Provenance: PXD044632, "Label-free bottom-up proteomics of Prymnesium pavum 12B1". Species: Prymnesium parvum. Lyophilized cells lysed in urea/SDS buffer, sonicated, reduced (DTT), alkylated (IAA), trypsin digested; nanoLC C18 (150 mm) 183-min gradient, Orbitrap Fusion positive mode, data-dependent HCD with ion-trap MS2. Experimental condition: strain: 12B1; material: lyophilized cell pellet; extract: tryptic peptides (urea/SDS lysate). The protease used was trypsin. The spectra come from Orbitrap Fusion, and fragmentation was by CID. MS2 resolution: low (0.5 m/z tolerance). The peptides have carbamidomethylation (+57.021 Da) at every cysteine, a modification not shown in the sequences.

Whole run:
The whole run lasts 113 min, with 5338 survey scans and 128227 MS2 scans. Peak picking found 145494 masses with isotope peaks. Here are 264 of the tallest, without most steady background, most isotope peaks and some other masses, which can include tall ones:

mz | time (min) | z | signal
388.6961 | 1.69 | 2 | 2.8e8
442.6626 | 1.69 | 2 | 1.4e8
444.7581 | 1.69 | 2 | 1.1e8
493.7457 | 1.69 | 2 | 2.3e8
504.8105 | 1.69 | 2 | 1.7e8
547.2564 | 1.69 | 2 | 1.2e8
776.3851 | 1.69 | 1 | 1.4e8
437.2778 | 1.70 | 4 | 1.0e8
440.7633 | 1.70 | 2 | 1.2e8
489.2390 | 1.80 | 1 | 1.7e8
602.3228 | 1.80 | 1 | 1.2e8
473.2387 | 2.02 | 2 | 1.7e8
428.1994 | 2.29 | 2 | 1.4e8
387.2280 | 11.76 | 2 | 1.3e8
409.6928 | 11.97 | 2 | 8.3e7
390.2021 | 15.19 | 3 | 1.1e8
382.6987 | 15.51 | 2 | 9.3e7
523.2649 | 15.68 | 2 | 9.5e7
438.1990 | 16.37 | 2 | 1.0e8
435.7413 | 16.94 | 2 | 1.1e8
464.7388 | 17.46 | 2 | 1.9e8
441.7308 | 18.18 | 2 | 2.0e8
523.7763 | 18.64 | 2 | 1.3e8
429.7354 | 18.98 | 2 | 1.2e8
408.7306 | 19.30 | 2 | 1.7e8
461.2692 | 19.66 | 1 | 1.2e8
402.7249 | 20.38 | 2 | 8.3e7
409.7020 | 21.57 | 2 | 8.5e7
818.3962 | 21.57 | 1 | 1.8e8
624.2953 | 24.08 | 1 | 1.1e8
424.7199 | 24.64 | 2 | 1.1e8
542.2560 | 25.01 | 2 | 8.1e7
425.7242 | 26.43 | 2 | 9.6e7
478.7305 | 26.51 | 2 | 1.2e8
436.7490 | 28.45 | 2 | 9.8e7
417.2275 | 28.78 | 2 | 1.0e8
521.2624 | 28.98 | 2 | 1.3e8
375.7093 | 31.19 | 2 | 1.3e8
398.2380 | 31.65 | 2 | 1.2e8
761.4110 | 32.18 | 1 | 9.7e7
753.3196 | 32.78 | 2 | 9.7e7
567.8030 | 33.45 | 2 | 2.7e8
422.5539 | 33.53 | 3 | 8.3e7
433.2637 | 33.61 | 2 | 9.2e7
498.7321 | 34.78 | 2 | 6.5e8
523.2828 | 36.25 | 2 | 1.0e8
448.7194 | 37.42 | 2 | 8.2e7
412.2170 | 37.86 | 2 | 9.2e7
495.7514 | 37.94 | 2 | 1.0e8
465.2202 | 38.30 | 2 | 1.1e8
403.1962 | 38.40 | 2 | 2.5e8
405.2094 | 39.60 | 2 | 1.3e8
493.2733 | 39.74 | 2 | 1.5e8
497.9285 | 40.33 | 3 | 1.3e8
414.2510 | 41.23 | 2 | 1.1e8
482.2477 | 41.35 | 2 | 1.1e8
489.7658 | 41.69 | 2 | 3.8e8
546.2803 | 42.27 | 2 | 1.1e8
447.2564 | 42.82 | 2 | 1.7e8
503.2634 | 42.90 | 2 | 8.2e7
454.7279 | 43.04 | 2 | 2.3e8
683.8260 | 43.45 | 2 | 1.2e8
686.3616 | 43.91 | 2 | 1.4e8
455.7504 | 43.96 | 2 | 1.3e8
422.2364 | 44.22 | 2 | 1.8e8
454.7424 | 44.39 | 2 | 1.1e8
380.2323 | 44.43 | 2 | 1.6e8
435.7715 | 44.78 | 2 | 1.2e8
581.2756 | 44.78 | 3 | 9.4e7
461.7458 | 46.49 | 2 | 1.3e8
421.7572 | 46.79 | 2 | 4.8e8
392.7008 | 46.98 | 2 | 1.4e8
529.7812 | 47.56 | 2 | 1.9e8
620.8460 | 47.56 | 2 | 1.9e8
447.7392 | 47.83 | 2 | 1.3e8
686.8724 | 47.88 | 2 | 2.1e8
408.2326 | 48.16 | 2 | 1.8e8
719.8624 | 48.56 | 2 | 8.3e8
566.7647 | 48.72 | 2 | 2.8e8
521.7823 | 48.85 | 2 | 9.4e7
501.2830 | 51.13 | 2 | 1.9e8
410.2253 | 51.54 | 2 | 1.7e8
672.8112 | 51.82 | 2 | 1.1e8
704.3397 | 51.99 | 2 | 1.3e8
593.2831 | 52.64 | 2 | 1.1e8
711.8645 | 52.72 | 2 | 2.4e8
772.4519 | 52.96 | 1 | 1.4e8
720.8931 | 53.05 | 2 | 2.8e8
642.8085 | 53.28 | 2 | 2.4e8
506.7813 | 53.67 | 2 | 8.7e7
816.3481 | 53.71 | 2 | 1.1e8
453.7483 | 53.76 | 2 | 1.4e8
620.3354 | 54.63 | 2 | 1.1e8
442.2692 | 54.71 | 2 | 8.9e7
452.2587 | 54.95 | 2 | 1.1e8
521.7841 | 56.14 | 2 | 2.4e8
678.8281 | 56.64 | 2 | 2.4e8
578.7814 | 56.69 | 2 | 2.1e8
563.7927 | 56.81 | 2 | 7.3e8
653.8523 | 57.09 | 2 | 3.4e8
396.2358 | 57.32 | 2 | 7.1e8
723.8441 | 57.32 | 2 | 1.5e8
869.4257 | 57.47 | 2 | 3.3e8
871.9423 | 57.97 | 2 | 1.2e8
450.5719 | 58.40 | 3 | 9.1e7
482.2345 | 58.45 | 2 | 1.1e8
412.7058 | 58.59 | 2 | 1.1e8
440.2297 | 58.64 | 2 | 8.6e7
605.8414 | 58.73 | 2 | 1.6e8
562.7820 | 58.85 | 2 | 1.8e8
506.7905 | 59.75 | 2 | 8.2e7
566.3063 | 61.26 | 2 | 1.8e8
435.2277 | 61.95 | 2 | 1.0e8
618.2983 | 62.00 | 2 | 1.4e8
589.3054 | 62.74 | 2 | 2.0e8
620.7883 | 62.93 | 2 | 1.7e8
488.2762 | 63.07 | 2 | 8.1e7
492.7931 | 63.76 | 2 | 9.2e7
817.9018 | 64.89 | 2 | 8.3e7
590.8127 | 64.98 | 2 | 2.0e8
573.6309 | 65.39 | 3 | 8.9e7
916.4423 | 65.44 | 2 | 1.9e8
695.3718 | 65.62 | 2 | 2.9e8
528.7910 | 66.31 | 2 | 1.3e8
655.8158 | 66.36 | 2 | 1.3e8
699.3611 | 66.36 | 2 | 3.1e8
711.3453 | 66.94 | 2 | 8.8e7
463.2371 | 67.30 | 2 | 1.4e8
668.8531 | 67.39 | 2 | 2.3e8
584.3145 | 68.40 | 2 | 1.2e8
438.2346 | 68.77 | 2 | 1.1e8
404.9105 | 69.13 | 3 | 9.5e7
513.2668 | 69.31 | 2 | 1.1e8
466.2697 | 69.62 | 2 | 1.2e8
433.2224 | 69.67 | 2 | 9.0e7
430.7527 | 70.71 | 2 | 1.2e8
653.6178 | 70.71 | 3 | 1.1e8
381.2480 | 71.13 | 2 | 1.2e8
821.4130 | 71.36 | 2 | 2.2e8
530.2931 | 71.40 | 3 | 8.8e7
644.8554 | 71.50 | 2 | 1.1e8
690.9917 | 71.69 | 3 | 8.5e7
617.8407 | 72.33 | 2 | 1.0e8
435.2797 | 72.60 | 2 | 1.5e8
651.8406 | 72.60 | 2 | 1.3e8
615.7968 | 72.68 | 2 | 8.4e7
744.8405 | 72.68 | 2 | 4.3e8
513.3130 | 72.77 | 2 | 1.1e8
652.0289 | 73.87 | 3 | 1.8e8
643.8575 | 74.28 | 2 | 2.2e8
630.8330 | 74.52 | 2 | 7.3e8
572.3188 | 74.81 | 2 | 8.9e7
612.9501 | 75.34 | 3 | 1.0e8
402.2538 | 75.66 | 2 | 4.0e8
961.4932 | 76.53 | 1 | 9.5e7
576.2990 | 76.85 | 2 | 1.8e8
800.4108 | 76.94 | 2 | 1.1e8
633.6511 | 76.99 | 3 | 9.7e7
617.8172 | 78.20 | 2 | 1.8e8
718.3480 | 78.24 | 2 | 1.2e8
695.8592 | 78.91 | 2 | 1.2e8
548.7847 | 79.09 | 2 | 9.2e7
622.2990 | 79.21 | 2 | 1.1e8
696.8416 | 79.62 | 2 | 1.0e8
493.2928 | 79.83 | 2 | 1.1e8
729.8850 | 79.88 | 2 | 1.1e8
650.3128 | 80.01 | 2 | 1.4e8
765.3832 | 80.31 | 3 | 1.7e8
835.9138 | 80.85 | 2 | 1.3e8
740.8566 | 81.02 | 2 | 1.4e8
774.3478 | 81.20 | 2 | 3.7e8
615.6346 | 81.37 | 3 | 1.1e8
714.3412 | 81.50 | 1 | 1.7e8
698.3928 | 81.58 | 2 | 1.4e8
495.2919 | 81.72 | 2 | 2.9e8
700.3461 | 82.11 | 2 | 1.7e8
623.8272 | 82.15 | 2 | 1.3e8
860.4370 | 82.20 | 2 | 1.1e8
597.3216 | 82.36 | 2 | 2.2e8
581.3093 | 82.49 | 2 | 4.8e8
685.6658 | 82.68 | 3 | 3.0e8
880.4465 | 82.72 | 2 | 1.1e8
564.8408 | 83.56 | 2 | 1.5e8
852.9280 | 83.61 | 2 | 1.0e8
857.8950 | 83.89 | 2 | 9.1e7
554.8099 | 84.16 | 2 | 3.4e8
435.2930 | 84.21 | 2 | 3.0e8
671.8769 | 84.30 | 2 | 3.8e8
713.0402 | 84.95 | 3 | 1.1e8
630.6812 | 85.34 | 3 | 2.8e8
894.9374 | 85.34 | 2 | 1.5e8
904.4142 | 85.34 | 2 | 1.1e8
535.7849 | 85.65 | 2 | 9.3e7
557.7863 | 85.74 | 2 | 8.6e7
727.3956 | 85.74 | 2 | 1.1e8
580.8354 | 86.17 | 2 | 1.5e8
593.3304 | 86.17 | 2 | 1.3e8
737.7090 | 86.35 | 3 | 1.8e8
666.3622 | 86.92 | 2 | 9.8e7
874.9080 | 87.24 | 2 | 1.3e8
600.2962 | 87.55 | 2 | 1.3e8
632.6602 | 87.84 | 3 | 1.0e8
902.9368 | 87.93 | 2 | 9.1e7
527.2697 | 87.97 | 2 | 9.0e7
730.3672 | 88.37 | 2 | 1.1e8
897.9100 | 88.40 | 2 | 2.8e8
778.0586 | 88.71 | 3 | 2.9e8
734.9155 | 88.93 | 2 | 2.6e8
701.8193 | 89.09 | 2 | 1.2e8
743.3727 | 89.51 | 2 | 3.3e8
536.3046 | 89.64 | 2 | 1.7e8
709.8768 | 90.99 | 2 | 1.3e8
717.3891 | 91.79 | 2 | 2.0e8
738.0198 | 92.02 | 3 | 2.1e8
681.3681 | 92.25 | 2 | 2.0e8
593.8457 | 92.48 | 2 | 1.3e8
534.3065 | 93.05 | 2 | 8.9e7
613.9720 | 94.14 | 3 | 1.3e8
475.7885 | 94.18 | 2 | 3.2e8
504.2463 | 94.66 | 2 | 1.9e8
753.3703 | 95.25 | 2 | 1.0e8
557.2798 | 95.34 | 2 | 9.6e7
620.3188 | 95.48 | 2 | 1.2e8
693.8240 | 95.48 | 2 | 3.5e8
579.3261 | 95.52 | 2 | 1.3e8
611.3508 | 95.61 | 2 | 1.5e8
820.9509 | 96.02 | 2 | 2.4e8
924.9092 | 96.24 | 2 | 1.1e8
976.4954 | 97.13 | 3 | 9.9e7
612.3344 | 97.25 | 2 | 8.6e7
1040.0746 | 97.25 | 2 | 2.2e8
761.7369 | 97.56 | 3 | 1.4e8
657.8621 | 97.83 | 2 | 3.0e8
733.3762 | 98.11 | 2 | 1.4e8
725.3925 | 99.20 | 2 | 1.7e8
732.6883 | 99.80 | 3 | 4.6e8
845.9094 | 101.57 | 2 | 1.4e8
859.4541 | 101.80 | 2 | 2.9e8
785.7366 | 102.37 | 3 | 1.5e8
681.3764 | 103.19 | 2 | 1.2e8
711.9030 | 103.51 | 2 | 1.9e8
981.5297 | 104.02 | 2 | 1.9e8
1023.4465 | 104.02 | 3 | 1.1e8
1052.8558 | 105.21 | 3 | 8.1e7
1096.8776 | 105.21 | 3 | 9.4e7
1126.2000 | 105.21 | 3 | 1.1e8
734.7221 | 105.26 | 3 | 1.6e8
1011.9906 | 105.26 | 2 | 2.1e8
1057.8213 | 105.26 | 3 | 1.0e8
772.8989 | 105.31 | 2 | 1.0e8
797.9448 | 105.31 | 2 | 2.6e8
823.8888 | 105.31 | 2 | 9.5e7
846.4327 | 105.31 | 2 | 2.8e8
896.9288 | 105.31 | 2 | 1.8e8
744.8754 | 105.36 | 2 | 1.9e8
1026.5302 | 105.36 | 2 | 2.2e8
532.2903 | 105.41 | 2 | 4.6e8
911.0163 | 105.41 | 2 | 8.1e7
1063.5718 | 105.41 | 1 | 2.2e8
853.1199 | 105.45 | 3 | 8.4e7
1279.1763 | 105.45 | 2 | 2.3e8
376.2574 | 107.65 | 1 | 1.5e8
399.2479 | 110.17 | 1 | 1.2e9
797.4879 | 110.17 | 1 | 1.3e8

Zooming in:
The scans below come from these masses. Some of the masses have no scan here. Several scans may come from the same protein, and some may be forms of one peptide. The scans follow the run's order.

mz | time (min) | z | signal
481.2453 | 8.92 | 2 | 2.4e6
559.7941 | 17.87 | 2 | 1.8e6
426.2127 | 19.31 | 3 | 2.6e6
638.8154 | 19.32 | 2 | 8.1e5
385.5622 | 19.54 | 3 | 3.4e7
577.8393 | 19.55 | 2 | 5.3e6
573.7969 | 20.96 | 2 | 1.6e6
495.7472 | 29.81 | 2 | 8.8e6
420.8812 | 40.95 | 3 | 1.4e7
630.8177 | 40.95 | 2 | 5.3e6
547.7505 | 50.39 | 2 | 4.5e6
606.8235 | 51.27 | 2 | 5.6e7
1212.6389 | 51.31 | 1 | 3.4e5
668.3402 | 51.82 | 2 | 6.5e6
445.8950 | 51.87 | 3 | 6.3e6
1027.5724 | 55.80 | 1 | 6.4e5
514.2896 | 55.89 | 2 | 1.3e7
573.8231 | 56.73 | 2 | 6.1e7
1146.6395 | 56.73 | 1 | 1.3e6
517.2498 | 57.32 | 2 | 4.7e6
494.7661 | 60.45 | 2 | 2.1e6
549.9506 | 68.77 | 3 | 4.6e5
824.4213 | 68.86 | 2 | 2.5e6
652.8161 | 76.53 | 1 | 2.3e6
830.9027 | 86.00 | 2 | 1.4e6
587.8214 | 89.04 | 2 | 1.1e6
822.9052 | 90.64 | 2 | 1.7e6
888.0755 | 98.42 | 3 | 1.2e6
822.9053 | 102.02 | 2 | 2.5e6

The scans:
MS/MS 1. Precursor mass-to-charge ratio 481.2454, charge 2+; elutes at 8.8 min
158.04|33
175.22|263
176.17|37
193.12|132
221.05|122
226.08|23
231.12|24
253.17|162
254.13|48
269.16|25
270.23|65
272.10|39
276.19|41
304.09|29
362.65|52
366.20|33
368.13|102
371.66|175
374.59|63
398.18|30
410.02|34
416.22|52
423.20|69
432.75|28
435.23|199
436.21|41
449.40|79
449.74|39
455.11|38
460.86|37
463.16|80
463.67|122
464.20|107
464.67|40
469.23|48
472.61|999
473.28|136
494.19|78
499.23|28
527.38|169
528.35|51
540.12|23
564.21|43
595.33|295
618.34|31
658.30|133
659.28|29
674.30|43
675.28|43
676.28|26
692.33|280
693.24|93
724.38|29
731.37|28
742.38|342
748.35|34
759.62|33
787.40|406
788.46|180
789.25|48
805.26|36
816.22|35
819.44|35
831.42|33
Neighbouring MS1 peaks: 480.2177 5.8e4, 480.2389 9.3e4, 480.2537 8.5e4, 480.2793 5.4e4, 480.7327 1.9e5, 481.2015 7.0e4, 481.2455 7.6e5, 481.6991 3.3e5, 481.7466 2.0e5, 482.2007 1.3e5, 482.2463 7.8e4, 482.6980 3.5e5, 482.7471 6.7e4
Top candidate: IRQEMER, 0.98
Annotated peaks: 175.22 y1, 253.17 b2-NH3, 270.23 b2, 304.09 y2, 398.18 b3, 435.23 y3, 436.21 y3 13C, 472.61 prec-H2O^2, 527.38 b4, 528.35 b4 13C, 564.21 y4, 658.30 b5, 659.28 b5 13C, 674.30 y5-H2O, 692.33 y5, 693.24 y5 13C, 787.40 b6, 788.46 b6 13C, 831.42 y6-NH3

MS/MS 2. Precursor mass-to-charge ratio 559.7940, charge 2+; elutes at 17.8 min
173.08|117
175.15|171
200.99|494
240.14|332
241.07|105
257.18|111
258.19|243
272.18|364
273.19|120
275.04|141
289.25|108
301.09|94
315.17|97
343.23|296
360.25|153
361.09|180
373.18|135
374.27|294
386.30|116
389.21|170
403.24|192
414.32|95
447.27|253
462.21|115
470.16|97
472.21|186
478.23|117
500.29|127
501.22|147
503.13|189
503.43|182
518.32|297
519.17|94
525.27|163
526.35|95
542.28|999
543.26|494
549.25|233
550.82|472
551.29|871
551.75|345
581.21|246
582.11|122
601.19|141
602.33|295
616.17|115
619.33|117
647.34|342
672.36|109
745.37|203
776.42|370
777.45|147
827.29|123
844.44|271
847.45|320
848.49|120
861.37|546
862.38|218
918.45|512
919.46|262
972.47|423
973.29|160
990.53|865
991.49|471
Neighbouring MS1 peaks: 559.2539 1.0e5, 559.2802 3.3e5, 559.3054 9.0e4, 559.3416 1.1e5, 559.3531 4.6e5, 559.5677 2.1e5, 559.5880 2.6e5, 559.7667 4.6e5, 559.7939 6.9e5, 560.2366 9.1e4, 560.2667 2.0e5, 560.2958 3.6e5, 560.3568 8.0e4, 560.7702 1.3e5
Top candidate: KEMQVEVQK, 0.99
Annotated peaks: 240.14 b2-H2O, 257.18 y2-H2O, 258.19 b2, 275.04 y2, 374.27 y3, 389.21 b3, 500.29 b4-NH3, 503.43 y4, 551.29 prec-H2O^2, 602.33 y5, 745.37 b6, 844.44 b7, 861.37 y7, 862.38 y7 13C, 972.47 b8, 973.29 b8 13C, 990.53 y8, 991.49 y8 13C

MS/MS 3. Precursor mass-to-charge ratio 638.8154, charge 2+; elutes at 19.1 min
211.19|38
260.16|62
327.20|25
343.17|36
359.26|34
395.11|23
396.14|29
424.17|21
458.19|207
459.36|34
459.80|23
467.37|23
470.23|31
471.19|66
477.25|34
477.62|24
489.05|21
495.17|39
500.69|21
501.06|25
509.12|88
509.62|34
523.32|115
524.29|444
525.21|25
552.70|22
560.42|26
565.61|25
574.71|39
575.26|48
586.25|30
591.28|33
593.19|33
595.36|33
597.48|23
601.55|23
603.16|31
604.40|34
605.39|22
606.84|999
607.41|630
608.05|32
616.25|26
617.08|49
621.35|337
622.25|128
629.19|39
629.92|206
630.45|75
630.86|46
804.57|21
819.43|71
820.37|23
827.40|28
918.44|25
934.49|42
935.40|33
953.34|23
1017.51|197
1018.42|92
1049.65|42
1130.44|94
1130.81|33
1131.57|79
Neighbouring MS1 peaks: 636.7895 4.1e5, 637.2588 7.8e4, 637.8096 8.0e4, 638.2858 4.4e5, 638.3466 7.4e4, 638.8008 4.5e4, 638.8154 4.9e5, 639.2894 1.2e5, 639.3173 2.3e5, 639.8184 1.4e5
Top candidate: ARDDAM[+15.9949]QNVLK, 0.99
Annotated peaks: 211.19 b2-NH3, 260.16 y2, 343.17 b3, 359.26 y3, 458.19 b4, 459.36 b4 13C, 509.12 b9^2, 629.92 prec-H2O^2, 819.43 y7, 820.37 y7 13C, 918.44 b8, 934.49 y8, 1017.51 b9, 1018.42 b9 13C, 1130.44 b10

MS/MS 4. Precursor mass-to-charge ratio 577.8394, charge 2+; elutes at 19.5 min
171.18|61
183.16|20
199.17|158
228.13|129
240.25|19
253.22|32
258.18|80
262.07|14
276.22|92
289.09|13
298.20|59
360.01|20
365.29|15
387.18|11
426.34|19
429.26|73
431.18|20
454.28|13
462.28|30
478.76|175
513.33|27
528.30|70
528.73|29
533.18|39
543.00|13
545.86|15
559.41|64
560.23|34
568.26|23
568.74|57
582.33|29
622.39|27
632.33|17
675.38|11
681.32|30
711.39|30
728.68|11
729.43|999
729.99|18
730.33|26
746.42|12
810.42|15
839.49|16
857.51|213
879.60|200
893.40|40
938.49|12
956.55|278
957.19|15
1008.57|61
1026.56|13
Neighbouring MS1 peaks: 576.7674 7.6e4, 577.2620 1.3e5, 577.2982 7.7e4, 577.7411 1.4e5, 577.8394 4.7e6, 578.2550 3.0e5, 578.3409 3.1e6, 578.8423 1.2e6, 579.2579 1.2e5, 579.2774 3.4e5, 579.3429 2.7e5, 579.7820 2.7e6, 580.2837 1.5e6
Top candidate: VVVKPVAGEEK, 0.99
Annotated peaks: 171.18 a2, 199.17 b2, 258.18 y2-H2O or y5-H2O^2, 276.22 y2, 298.20 b3, 429.26 y8^2, 462.28 y4, 478.76 y9^2, 528.30 y10^2, 533.18 y5, 622.39 b6, 711.39 y7-H2O, 729.43 y7, 857.51 y8, 879.60 b9, 956.55 y9, 1008.57 b10

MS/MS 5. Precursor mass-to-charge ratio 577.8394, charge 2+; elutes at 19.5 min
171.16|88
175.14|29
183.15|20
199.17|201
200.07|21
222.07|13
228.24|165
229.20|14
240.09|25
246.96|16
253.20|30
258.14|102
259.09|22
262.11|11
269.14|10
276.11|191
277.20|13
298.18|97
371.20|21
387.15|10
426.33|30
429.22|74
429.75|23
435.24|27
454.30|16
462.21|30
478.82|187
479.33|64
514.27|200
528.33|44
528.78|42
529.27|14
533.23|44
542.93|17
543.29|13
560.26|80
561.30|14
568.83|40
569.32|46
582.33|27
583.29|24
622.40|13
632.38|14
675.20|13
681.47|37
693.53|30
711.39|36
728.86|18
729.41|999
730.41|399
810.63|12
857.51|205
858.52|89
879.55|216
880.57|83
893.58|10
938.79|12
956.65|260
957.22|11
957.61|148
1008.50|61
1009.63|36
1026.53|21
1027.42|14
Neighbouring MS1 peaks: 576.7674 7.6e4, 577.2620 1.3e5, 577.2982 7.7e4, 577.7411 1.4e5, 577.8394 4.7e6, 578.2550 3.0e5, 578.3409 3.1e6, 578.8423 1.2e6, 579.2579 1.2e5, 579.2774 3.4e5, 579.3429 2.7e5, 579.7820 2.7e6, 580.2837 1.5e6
The same precursor as scan 4 and at about the same time. The peaks in common include scan 4's y4, y5, y7, y8, y8^2, y9, y9^2 and y10^2.
Top candidate: VVVKPVAGEEK, 0.99
Annotated peaks: 171.16 a2, 199.17 b2, 258.14 y2-H2O or y5-H2O^2, 276.11 y2, 298.18 b3, 426.33 b4, 429.22 y8^2, 462.21 y4, 478.82 y9^2, 528.33 y10^2, 533.23 y5, 568.83 prec-H2O^2, 622.40 b6, 693.53 b7, 711.39 y7-H2O, 729.41 y7, 730.41 y7 13C, 857.51 y8, 858.52 y8 13C, 879.55 b9, 880.57 b9 13C, 956.65 y9, 1008.50 b10, 1009.63 b10 13C

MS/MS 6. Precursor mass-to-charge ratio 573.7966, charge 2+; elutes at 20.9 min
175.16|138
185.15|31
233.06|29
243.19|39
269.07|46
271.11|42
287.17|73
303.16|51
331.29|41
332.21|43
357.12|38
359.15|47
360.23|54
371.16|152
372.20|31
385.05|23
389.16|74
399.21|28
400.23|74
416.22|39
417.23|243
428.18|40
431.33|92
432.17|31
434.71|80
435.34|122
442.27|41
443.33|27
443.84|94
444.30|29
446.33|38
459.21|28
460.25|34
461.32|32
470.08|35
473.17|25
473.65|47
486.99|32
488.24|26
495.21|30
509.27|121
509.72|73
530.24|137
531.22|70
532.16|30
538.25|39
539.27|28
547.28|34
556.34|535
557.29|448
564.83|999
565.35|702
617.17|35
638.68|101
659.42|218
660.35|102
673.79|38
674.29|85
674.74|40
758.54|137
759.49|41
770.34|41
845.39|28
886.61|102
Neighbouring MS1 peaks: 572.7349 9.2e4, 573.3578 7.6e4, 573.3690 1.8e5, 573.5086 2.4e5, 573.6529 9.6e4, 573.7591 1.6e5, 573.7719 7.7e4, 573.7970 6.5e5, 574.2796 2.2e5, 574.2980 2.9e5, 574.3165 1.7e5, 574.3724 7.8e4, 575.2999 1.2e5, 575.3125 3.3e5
Top candidate: EMQVEVQKR, 0.99
Annotated peaks: 175.16 y1, 233.06 a2, 243.19 b2-H2O, 303.16 y2, 371.16 b3-H2O, 389.16 b3, 431.33 y3, 432.17 y3 13C, 443.84 y7^2, 460.25 a4, 509.27 y8^2, 530.24 y4, 564.83 prec-H2O^2, 659.42 y5, 660.35 y5 13C, 758.54 y6, 759.49 y6 13C, 886.61 y7

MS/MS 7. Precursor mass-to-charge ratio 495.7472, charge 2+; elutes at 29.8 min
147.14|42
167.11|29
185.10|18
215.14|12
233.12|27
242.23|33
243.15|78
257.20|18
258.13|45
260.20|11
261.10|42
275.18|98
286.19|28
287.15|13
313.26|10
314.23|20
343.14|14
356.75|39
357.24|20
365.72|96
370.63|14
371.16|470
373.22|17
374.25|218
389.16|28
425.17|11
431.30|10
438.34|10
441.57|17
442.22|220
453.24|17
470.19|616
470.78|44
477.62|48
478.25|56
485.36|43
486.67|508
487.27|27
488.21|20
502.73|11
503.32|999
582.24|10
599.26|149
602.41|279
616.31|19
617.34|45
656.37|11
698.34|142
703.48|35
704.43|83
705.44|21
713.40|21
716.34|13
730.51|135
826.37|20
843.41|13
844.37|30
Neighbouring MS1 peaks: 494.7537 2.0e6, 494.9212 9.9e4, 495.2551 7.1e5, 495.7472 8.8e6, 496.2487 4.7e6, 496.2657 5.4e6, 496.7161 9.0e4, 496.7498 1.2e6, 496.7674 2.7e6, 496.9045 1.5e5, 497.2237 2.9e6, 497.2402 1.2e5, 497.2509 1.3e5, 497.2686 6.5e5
Compared with scan 2, this peptide measures about 128.09 Da lighter. The peaks in common include scan 2's y2, y3, y4 and y5. Moved by the same mass: that scan's b3 to 261.10 (b2 here), b6 to 617.34 (b5 here), b8 to 844.37 (b7 here).
Top candidate: EMQVEVQK, 0.99
Annotated peaks: 147.14 y1, 233.12 a2, 243.15 b2-H2O, 258.13 y2-NH3, 261.10 b2, 275.18 y2, 356.75 y6-H2O^2, 357.24 y3-NH3, 365.72 y6^2, 371.16 b3-H2O, 374.25 y3, 389.16 b3, 470.19 b4-H2O, 485.36 y4-H2O, 486.67 prec-H2O^2, 488.21 b4, 503.32 y4, 599.26 b5-H2O, 602.41 y5, 617.34 b5, 698.34 b6-H2O, 713.40 y6-NH3, 730.51 y6, 844.37 b7

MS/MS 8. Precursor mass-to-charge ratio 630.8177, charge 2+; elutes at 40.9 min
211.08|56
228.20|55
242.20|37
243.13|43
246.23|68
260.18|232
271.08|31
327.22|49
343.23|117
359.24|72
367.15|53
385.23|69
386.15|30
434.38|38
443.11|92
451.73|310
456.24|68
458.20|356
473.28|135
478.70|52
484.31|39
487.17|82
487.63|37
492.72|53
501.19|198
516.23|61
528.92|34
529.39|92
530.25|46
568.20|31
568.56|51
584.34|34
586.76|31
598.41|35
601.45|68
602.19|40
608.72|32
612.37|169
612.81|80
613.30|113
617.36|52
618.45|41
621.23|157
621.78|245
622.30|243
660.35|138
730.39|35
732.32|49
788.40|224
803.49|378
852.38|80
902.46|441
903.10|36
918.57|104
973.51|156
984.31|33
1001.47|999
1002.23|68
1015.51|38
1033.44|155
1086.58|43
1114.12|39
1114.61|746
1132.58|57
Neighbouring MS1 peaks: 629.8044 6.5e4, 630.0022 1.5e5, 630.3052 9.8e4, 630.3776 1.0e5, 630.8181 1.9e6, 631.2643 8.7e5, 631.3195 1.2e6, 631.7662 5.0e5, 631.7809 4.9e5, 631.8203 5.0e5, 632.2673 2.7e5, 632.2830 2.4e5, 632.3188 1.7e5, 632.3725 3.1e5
Compared with scan 3, this peptide measures about 16.00 Da lighter. The peaks in common include scan 3's b3, b4, y2 and y3. Shifted by that mass: scan 3's b8 to 902.46, b9 to 1001.47, b10 to 1114.61, y7 to 803.49, y8 to 918.57.
Top candidate: ARDDAMQNVLK, 0.99
Annotated peaks: 211.08 b2-NH3, 228.20 b2, 242.20 y2-H2O, 243.13 y2-NH3, 260.18 y2, 343.23 b3, 359.24 y3, 451.73 b8^2, 456.24 y4-NH3, 458.20 b4, 473.28 y4, 529.39 b5, 584.34 y5-NH3, 601.45 y5, 621.78 prec-H2O^2, 660.35 b6, 788.40 b7, 803.49 y7, 902.46 b8, 918.57 y8, 973.51 a9, 1001.47 b9, 1015.51 y9-H2O, 1033.44 y9, 1086.58 a10, 1114.61 b10

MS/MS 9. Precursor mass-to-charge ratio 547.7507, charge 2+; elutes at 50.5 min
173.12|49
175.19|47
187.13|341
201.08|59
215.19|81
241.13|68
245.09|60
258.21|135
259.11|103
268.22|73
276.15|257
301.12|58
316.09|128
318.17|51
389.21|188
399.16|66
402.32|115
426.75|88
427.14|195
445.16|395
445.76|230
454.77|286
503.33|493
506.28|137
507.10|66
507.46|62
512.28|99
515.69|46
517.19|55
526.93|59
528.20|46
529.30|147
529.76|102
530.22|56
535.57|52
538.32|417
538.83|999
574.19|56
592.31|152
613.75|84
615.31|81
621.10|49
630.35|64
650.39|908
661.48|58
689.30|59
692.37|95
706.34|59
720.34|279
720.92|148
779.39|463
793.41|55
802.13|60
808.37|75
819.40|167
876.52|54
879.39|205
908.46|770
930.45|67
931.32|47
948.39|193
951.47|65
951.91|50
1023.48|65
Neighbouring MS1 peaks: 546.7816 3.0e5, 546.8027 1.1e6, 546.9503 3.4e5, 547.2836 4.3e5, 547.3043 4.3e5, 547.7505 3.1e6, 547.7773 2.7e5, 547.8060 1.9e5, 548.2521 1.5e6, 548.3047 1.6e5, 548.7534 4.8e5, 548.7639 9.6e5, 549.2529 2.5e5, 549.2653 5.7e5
Top candidate: ADEEFNIEK, 0.99
Annotated peaks: 187.13 b2, 258.21 y2-H2O, 276.15 y2, 316.09 b3, 389.21 y3, 427.14 b4-H2O, 445.16 b4, 445.76 y7-H2O^2, 454.77 y7^2, 503.33 y4, 512.28 y8^2, 538.83 prec-H2O^2, 574.19 b5-H2O, 592.31 b5, 650.39 y5, 689.30 b6-NH3, 706.34 b6, 779.39 y6, 819.40 b7, 908.46 y7, 930.45 b8-H2O, 948.39 b8, 1023.48 y8

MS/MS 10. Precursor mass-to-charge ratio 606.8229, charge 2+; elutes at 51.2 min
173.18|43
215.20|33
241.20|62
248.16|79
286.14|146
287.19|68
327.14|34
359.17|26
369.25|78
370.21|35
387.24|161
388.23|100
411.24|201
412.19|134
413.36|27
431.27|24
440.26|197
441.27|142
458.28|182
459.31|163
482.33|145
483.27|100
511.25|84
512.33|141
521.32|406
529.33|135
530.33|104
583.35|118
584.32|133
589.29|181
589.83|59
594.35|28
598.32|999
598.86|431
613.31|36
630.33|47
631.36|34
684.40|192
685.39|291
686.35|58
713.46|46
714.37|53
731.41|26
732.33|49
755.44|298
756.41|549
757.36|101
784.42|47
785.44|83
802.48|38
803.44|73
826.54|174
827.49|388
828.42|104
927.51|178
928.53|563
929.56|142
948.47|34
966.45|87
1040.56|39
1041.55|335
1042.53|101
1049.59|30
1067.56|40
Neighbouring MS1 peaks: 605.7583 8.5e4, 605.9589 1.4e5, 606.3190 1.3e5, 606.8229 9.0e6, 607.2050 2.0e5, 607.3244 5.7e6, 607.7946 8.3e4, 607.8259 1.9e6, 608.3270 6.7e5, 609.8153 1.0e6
Top candidate: TALTAATTAYTK, 0.99
Annotated peaks: 173.18 b2, 248.16 y2, 286.14 b3, 359.17 a4, 369.25 b4-H2O, 387.24 b4, 411.24 y3, 440.26 b5-H2O, 458.28 b5, 482.33 y4, 511.25 b6-H2O, 529.33 b6, 583.35 y5, 598.32 prec-H2O^2, 613.31 b7-NH3, 630.33 b7, 684.40 y6, 713.46 b8-H2O, 714.37 b8-NH3, 731.41 b8, 755.44 y7, 784.42 b9-H2O, 802.48 b9, 826.54 y8, 927.51 y9, 948.47 b10-NH3, 1040.56 y10

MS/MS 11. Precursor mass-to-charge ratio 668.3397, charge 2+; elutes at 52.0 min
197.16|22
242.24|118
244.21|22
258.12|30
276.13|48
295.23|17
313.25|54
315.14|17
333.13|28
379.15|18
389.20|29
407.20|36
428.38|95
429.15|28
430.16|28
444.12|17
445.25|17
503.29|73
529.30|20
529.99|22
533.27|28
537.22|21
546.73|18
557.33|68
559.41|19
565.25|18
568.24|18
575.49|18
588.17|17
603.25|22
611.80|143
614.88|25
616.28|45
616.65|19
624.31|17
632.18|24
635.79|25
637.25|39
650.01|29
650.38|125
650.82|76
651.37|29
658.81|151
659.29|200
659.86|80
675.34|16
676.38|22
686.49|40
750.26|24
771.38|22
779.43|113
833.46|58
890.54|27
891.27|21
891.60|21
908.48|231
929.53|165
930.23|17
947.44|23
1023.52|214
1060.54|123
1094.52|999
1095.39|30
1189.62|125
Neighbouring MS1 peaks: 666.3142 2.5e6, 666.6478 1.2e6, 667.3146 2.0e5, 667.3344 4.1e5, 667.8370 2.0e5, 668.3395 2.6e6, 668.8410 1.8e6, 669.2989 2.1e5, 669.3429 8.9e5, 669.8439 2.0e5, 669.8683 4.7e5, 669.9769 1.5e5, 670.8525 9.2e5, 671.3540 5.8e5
Relative to scan 9, this peptide measures about 241.18 Da heavier. Recurring here: scan 9's y2, y3, y4, y5, y6, y7 and y8. Shifted by that mass: that scan's b2 to 428.38 (b4 here), b3 to 557.33 (b5 here), b4 to 686.49 (b6 here), b5 to 833.46 (b7 here), b6 to 947.44 (b8 here).
Top candidate: LKADEEFNIEK, 0.99
Annotated peaks: 242.24 b2, 258.12 y2-H2O, 276.13 y2, 295.23 b3-H2O, 313.25 b3, 389.20 y3, 428.38 b4, 503.29 y4, 557.33 b5, 611.80 y10^2, 650.38 y5, 659.29 prec-H2O^2, 686.49 b6, 779.43 y6, 833.46 b7, 890.54 y7-H2O, 908.48 y7, 929.53 b8-H2O, 947.44 b8, 1023.52 y8, 1060.54 b9, 1094.52 y9, 1095.39 y9 13C, 1189.62 b10

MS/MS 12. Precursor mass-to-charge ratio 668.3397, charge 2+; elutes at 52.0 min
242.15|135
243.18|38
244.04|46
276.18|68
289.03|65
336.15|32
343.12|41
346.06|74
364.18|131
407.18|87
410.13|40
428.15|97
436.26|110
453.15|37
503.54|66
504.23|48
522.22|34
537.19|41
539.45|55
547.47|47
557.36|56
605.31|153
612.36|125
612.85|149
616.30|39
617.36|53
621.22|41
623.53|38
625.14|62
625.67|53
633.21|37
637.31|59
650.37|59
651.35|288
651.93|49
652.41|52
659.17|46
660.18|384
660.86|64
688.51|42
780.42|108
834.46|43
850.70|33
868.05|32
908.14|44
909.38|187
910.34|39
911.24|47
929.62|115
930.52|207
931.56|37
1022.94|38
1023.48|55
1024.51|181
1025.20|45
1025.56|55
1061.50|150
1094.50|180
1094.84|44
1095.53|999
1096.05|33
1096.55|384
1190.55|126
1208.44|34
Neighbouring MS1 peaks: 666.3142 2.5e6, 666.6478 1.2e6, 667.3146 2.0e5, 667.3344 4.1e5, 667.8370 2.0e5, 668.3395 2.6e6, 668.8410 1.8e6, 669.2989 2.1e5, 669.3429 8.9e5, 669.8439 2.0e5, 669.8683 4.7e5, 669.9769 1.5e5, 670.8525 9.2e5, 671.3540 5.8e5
Same precursor as scan 11 and at about the same time. The peaks in common include that scan's b2, b4, b5, y2, y5, y8 and y9.
Top candidate: LKADEEFNIEK, 0.99
Annotated peaks: 242.15 b2, 276.18 y2, 428.15 b4, 557.36 b5, 650.37 y5, 660.18 prec-NH3^2, 930.52 b8-NH3, 931.56 b8-NH3 13C, 1023.48 y8, 1094.50 y9

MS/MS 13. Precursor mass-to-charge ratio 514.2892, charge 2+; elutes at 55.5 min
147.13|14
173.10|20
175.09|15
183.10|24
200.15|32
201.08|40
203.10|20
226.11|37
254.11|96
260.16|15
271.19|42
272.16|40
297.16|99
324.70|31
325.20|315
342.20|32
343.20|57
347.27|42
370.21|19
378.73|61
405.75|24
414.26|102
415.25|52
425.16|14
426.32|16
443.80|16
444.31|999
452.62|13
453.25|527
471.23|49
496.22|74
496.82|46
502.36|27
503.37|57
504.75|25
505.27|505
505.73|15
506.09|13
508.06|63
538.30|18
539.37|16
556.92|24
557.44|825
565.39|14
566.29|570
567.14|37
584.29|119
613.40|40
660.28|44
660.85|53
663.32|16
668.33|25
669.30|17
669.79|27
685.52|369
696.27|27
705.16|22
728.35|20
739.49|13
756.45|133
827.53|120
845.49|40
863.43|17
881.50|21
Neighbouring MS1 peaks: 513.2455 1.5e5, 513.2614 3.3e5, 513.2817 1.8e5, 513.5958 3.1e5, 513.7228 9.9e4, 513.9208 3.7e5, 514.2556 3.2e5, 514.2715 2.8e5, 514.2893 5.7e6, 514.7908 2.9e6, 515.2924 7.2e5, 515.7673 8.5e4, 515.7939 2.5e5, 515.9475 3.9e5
Top candidate: EAAAQLPSLK, 0.99
Annotated peaks: 147.13 y1, 183.10 b2-H2O, 201.08 b2, 254.11 b3-H2O, 272.16 b3, 325.20 b4-H2O, 343.20 b4, 347.27 y3, 378.73 y7^2, 414.26 y8^2, 444.31 y4, 453.25 b5-H2O, 471.23 b5, 505.27 prec-H2O^2, 557.44 y5, 566.29 b6-H2O, 567.14 b6-H2O 13C, 584.29 b6, 685.52 y6, 756.45 y7, 827.53 y8

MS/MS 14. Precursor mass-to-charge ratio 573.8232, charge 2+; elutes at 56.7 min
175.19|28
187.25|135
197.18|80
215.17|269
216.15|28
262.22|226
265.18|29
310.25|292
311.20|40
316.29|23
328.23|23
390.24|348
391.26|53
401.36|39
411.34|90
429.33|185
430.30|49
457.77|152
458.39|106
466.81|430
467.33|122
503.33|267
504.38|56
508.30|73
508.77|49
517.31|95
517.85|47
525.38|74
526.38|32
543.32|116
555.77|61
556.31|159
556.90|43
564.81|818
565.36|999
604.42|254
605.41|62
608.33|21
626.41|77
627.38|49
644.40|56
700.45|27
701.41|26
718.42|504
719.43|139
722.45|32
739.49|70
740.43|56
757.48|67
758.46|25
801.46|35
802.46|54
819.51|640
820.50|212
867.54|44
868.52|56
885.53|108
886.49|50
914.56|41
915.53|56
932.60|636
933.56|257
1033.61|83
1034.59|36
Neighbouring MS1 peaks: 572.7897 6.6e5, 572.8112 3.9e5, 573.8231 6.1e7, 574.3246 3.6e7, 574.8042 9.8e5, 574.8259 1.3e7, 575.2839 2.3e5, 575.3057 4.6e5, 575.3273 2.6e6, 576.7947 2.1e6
Top candidate: ITLTNTLQSR, 0.99
Annotated peaks: 175.19 y1, 187.25 a2, 197.18 b2-H2O, 215.17 b2, 262.22 y2, 310.25 b3-H2O, 328.23 b3, 390.24 y3, 391.26 y3 13C, 401.36 a4, 411.34 b4-H2O, 429.33 b4, 430.30 b4 13C, 457.77 y8-H2O^2, 466.81 y8^2, 503.33 y4, 504.38 y4 13C, 517.31 y9^2, 525.38 b5-H2O, 543.32 b5, 564.81 prec-H2O^2, 604.42 y5, 605.41 y5 13C, 626.41 b6-H2O, 644.40 b6, 700.45 y6-H2O, 718.42 y6, 719.43 y6 13C, 739.49 b7-H2O, 757.48 b7, 758.46 b7 13C, 801.46 y7-H2O, 802.46 y7-NH3, 819.51 y7, 820.50 y7 13C, 867.54 b8-H2O, 868.52 b8-NH3, 885.53 b8, 886.49 b8 13C, 914.56 y8-H2O, 915.53 y8-NH3, 932.60 y8, 933.56 y8 13C, 1033.61 y9, 1034.59 y9 13C

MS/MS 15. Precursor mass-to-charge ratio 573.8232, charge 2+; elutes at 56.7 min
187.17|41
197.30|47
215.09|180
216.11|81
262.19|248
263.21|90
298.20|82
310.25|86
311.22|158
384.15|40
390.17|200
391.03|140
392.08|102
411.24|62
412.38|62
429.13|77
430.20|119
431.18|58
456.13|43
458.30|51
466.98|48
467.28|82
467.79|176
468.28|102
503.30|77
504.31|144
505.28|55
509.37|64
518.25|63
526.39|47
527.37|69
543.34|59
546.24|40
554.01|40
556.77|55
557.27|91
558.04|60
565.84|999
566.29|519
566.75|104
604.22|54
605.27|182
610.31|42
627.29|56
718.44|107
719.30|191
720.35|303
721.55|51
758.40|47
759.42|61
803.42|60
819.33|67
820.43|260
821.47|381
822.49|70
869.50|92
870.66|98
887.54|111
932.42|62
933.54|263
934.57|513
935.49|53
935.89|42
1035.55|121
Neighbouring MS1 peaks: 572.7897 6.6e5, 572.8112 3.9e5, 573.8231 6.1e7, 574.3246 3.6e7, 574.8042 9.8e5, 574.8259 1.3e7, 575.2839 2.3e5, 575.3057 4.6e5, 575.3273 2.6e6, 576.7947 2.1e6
The same precursor as scan 14 and at about the same time. Recurring here: scan 14's y2, y3, y4, y5, y6, y7, y8 and y8^2.
Top candidate: ITLTNTLQSR, 0.90
Annotated peaks: 187.17 a2, 197.30 b2-H2O, 215.09 b2, 262.19 y2, 310.25 b3-H2O, 390.17 y3, 411.24 b4-H2O, 429.13 b4, 466.98 y8^2, 503.30 y4, 526.39 b5-NH3, 543.34 b5, 604.22 y5, 627.29 b6-NH3, 718.44 y6, 819.33 y7, 932.42 y8

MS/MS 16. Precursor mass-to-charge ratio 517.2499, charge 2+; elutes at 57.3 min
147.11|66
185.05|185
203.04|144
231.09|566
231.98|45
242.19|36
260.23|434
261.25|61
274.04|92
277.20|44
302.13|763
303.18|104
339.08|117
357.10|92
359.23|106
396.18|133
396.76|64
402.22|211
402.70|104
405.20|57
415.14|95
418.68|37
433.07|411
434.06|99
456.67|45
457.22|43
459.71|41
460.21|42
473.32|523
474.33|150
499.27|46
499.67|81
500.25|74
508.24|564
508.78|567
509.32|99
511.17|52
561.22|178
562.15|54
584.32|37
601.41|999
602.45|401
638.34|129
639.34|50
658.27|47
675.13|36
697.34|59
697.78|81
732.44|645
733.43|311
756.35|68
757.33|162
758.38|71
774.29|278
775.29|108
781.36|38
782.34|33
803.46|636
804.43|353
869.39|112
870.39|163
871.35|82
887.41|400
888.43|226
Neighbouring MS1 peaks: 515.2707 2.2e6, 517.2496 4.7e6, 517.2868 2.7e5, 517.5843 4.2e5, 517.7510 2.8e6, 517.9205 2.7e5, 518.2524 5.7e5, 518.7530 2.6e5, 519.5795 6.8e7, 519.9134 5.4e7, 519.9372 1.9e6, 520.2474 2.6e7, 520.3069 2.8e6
Against scan 8, this peptide measures about 227.14 Da lighter. Shared peaks include that scan's y2, y3, y4, y5 and y7. Moved by the same mass: that scan's b4 to 231.09 (b2 here), b5 to 302.13 (b3 here), b6 to 433.07 (b4 here), b7 to 561.22 (b5 here), b8 to 675.13 (b6 here).
Top candidate: DDAMQNVLK, 0.99
Annotated peaks: 147.11 y1, 203.04 a2, 231.09 b2, 242.19 y2-H2O, 260.23 y2, 274.04 a3, 302.13 b3, 359.23 y3, 402.22 y7^2, 405.20 a4, 415.14 b4-H2O, 433.07 b4, 434.06 b4 13C, 459.71 y8^2, 473.32 y4, 474.33 y4 13C, 508.24 prec-H2O^2, 561.22 b5, 562.15 b5 13C, 584.32 y5-NH3, 601.41 y5, 602.45 y5 13C, 658.27 b6-NH3, 675.13 b6, 732.44 y6, 733.43 y6 13C, 756.35 b7-H2O, 757.33 b7-NH3, 758.38 b7-NH3 13C, 774.29 b7, 775.29 b7 13C, 803.46 y7, 804.43 y7 13C, 869.39 b8-H2O, 870.39 b8-NH3, 871.35 b8-NH3 13C, 887.41 b8, 888.43 b8 13C

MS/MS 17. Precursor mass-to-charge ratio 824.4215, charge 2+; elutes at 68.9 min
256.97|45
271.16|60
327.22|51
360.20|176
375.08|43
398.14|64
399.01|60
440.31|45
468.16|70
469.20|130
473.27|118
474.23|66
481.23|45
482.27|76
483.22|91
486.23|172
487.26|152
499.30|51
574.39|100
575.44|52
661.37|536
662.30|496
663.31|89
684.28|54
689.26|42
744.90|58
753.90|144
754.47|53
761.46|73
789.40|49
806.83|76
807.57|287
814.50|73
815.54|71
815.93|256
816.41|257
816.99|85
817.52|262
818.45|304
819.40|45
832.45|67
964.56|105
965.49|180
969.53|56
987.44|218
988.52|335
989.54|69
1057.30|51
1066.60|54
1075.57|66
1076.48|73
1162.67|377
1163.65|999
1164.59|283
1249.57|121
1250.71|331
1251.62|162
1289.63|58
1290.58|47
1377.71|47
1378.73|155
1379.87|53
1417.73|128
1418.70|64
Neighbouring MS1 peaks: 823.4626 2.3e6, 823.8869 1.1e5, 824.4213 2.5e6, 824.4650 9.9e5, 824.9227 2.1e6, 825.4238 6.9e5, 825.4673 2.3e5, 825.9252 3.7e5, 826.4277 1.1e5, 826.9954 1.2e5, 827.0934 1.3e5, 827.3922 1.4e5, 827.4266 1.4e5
Top candidate: AAQQSPTFGVSTLQGR, 0.99
Annotated peaks: 271.16 b3, 360.20 y3, 468.16 b5-H2O, 469.20 b5-NH3, 473.27 y4, 483.22 y9^2, 486.23 b5, 574.39 y5, 661.37 y6, 684.28 b7, 689.26 y13^2, 814.50 b8-NH3, 816.41 prec-NH3^2, 817.52 y8, 964.56 y9, 969.53 b10-H2O, 987.44 b10, 1162.67 y11, 1249.57 y12, 1377.71 y13

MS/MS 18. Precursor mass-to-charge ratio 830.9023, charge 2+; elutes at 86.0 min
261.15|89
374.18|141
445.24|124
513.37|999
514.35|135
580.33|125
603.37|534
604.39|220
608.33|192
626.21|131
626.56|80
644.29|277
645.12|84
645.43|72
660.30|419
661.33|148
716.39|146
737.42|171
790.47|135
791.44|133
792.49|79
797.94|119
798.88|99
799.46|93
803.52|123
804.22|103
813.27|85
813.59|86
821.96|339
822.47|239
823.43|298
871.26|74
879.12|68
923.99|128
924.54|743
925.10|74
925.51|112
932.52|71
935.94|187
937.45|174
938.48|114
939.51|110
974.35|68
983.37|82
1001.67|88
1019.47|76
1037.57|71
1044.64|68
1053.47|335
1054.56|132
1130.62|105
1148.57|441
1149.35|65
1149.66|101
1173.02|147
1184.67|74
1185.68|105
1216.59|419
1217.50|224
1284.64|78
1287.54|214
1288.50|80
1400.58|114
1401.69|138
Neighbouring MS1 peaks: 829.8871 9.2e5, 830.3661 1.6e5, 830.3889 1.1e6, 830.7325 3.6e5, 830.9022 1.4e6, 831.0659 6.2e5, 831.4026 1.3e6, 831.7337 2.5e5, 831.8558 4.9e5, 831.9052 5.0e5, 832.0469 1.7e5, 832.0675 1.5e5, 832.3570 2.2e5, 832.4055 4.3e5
Top candidate: LM[+15.9949]LAYETYM[+15.9949]PQLR, 0.99
Annotated peaks: 261.15 b2, 374.18 b3, 445.24 b4, 513.37 y4, 514.35 y4 13C, 580.33 a5, 608.33 b5, 644.29 y10^2, 660.30 y5, 661.33 y5 13C, 737.42 b6, 821.96 prec-H2O^2, 823.43 y6, 924.54 y7, 983.37 b8-H2O, 1053.47 y8, 1054.56 y8 13C, 1148.57 b9, 1216.59 y9, 1217.50 y9 13C, 1287.54 y10, 1288.50 y10 13C, 1400.58 y11

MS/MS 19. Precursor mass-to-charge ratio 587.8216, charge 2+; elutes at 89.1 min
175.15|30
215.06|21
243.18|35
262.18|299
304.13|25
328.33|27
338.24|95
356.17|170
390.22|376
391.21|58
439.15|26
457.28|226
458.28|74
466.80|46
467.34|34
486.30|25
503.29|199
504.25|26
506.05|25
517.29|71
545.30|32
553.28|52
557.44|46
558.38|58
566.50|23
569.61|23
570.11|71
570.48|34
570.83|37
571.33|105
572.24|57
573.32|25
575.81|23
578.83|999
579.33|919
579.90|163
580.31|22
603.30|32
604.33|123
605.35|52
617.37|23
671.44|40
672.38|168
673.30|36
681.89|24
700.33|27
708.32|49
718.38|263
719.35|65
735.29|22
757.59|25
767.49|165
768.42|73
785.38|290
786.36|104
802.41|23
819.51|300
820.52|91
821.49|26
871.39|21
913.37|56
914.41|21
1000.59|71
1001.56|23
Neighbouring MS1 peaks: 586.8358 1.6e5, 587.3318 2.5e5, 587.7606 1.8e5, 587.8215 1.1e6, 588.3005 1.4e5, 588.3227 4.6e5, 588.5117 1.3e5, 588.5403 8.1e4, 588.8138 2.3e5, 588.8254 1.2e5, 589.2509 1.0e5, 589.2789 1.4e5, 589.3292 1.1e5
Compared with scan 14, this peptide measures about 28.00 Da heavier. The peaks in common include that scan's y2, y3, y4, y5, y6, y7, y8^2 and y9^2. Moved by the same mass: that scan's b2 to 243.18, b3 to 356.17, b4 to 457.28, b5 to 571.33, b6 to 672.38.
Top candidate: [+27.9949]-ITLTNTLQSR, 0.90
Annotated peaks: 175.15 y1, 215.06 a2, 243.18 b2, 262.18 y2, 328.33 a3, 338.24 b3-H2O, 356.17 b3, 390.22 y3, 391.21 y3 13C, 457.28 b4, 458.28 b4 13C, 466.80 y8^2, 486.30 y4-NH3, 503.29 y4, 504.25 y4 13C, 517.29 y9^2, 553.28 b5-H2O, 571.33 b5, 578.83 prec-H2O^2, 604.33 y5, 605.35 y5 13C, 672.38 b6, 673.30 b6 13C, 700.33 y6-H2O, 718.38 y6, 719.35 y6 13C, 767.49 b7-H2O, 785.38 b7, 786.36 b7 13C, 802.41 y7-NH3, 819.51 y7, 820.52 y7 13C, 1000.59 b9, 1001.56 b9 13C

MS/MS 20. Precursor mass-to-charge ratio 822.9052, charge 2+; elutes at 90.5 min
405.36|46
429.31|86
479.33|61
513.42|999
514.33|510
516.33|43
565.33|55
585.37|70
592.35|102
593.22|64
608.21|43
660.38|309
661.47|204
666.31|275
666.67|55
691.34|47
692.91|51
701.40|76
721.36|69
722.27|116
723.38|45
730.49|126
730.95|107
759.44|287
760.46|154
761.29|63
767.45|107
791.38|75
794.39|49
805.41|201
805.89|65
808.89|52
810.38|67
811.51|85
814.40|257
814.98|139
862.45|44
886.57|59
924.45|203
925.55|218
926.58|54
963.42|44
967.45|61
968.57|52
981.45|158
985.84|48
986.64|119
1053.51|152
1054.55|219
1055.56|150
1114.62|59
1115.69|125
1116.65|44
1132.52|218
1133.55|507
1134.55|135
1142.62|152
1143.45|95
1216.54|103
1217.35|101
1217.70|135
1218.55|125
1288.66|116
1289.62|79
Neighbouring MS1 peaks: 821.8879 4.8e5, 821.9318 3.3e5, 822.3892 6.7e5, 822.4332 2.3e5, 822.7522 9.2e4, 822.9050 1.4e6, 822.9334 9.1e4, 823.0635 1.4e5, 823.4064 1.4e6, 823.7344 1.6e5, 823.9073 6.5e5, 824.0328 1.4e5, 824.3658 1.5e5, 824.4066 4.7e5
Against scan 18, the neutral mass is about 15.99 Da lighter. Recurring here: that scan's y4, y5, y7, y8 and y9. Moved by the same mass: scan 18's b4 to 429.31, b5 to 592.35, b6 to 721.36, b9 to 1132.52.
Top candidate: LMLAYETYM[+15.9949]PQLR, 0.90
Annotated peaks: 429.31 b4, 513.42 y4, 592.35 b5, 660.38 y5, 721.36 b6, 794.39 a7, 805.41 y6-H2O or b7-NH3, 924.45 y7, 967.45 b8-H2O, 1053.51 y8, 1114.62 b9-H2O, 1132.52 b9, 1216.54 y9

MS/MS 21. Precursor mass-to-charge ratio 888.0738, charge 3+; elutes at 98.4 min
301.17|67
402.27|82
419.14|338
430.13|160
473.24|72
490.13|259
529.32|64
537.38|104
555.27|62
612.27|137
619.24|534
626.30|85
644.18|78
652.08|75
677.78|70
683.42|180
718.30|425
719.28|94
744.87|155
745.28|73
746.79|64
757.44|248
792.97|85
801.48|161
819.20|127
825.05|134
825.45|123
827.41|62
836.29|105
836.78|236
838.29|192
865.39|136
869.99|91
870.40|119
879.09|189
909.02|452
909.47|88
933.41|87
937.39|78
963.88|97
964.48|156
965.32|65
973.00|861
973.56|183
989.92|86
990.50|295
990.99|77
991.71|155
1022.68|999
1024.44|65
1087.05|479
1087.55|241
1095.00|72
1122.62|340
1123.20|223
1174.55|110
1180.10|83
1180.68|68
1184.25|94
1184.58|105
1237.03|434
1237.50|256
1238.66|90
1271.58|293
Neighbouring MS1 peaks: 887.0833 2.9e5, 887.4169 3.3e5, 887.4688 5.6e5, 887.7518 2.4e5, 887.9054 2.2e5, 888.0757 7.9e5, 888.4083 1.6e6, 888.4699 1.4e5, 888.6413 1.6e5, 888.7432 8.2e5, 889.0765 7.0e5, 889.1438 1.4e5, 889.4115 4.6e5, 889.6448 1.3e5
Top candidate: [+42.0106]-M[+15.9949]NDAEVQSQINQM[+15.9949]VQFIHQEAK, 0.99
Annotated peaks: 419.14 b3, 473.24 b4-NH3, 490.13 b4, 612.27 y5, 619.24 b5, 718.30 b6, 719.28 b6 13C, 744.87 y12^2, 801.48 y13^2, 825.45 y21^3, 865.39 y14^2, 909.02 y15^2, 933.41 b8, 973.00 y16^2, 1022.68 y17^2, 1087.05 y18^2, 1122.62 y19^2, 1174.55 b10, 1180.10 y20^2, 1237.03 y21^2

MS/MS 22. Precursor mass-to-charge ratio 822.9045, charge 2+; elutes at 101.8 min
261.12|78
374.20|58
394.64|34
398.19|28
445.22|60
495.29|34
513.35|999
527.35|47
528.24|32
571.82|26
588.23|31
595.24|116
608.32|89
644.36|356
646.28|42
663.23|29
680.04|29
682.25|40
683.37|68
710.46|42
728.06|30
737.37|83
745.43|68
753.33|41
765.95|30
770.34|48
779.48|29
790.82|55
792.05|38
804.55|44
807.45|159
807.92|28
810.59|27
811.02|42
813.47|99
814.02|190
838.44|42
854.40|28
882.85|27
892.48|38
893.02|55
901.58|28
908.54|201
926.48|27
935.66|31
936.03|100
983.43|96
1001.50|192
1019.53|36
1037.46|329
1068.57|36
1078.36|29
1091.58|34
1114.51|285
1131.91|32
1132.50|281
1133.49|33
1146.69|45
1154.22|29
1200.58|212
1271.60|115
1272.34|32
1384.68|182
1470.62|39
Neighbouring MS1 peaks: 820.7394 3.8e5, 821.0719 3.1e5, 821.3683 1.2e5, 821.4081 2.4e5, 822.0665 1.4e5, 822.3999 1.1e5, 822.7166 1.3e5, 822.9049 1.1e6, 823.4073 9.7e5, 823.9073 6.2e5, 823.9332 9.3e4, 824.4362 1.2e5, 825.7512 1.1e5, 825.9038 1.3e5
Against scan 18, this peptide measures about 16.00 Da lighter. Recurring here: that scan's b2, b3, b4, b5, b6 and y4. Moved by the same mass: scan 18's b9 to 1132.50, y5 to 644.36, y6 to 807.45, y7 to 908.54, y8 to 1037.46.
Top candidate: LM[+15.9949]LAYETYMPQLR, 0.99
Annotated peaks: 261.12 b2, 374.20 b3, 398.19 y3-H2O, 445.22 b4, 495.29 y4-H2O, 513.35 y4, 608.32 b5, 644.36 y5, 737.37 b6, 807.45 y6, 814.02 prec-H2O^2, 838.44 b7, 908.54 y7, 983.43 b8-H2O, 1001.50 b8, 1019.53 y8-H2O, 1037.46 y8, 1114.51 b9-H2O, 1132.50 b9, 1133.49 b9 13C, 1200.58 y9, 1271.60 y10, 1384.68 y11, 1470.62 b12

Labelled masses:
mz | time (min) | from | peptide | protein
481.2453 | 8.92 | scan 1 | IRQEMER | V-type proton ATPase subunit E (A0AB34K799)
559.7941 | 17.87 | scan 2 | KEMQVEVQK | V-type proton ATPase subunit E (A0AB34K799)
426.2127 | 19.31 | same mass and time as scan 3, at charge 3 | ARDDAM[+15.9949]QNVLK | V-type proton ATPase subunit E (A0AB34K799)
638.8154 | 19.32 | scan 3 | ARDDAM[+15.9949]QNVLK | V-type proton ATPase subunit E (A0AB34K799)
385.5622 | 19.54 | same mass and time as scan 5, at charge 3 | VVVKPVAGEEK | V-type proton ATPase subunit E (A0AB34K799)
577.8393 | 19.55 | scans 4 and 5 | VVVKPVAGEEK | V-type proton ATPase subunit E (A0AB34K799)
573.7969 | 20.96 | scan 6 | EMQVEVQKR | V-type proton ATPase subunit E (A0AB34K799)
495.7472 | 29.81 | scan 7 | EMQVEVQK | V-type proton ATPase subunit E (A0AB34K799)
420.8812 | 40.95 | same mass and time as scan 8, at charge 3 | ARDDAMQNVLK | V-type proton ATPase subunit E (A0AB34K799)
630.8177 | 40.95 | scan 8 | ARDDAMQNVLK | V-type proton ATPase subunit E (A0AB34K799)
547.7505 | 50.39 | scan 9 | ADEEFNIEK | V-type proton ATPase subunit E (A0AB34K799)
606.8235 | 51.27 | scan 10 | TALTAATTAYTK | V-type proton ATPase subunit E (A0AB34K799)
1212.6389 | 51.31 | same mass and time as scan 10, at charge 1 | TALTAATTAYTK | V-type proton ATPase subunit E (A0AB34K799)
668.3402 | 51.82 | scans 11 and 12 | LKADEEFNIEK | V-type proton ATPase subunit E (A0AB34K799)
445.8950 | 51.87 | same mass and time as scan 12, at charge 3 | LKADEEFNIEK | V-type proton ATPase subunit E (A0AB34K799)
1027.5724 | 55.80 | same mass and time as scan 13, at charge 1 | EAAAQLPSLK | V-type proton ATPase subunit E (A0AB34K799)
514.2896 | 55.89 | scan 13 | EAAAQLPSLK | V-type proton ATPase subunit E (A0AB34K799)
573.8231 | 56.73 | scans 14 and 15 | ITLTNTLQSR | V-type proton ATPase subunit E (A0AB34K799)
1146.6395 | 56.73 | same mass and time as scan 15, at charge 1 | ITLTNTLQSR | V-type proton ATPase subunit E (A0AB34K799)
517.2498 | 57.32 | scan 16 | DDAMQNVLK | V-type proton ATPase subunit E (A0AB34K799)
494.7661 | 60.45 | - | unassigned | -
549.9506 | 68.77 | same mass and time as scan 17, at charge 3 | AAQQSPTFGVSTLQGR | PPM-type phosphatase domain-containing protein (A0AB34JHV5)
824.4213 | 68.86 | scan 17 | AAQQSPTFGVSTLQGR | PPM-type phosphatase domain-containing protein (A0AB34JHV5)
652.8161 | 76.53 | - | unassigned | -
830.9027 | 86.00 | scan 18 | LM[+15.9949]LAYETYM[+15.9949]PQLR | V-type proton ATPase subunit E (A0AB34K799)
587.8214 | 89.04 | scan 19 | [+27.9949]-ITLTNTLQSR | V-type proton ATPase subunit E (A0AB34K799)
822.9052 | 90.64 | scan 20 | LMLAYETYM[+15.9949]PQLR | V-type proton ATPase subunit E (A0AB34K799)
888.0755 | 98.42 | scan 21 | [+42.0106]-M[+15.9949]NDAEVQSQINQM[+15.9949]VQFIHQEAK | V-type proton ATPase subunit E (A0AB34K799)
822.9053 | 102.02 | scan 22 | LM[+15.9949]LAYETYMPQLR | V-type proton ATPase subunit E (A0AB34K799)

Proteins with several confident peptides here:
- Scans 1, 2, 3, 4, 5, 6, 7, 8, 9, 10, 11, 12, 13, 14, 15, 16, 18, 19, 20, 21 and 22: 14 peptides of V-type proton ATPase subunit E (AB1Y20_000141, A0AB34K799). These scans cover residues 1-22, 30-40, 51-67, 84-104, 129-139, 143-154 and 193-215 of its 220 residues.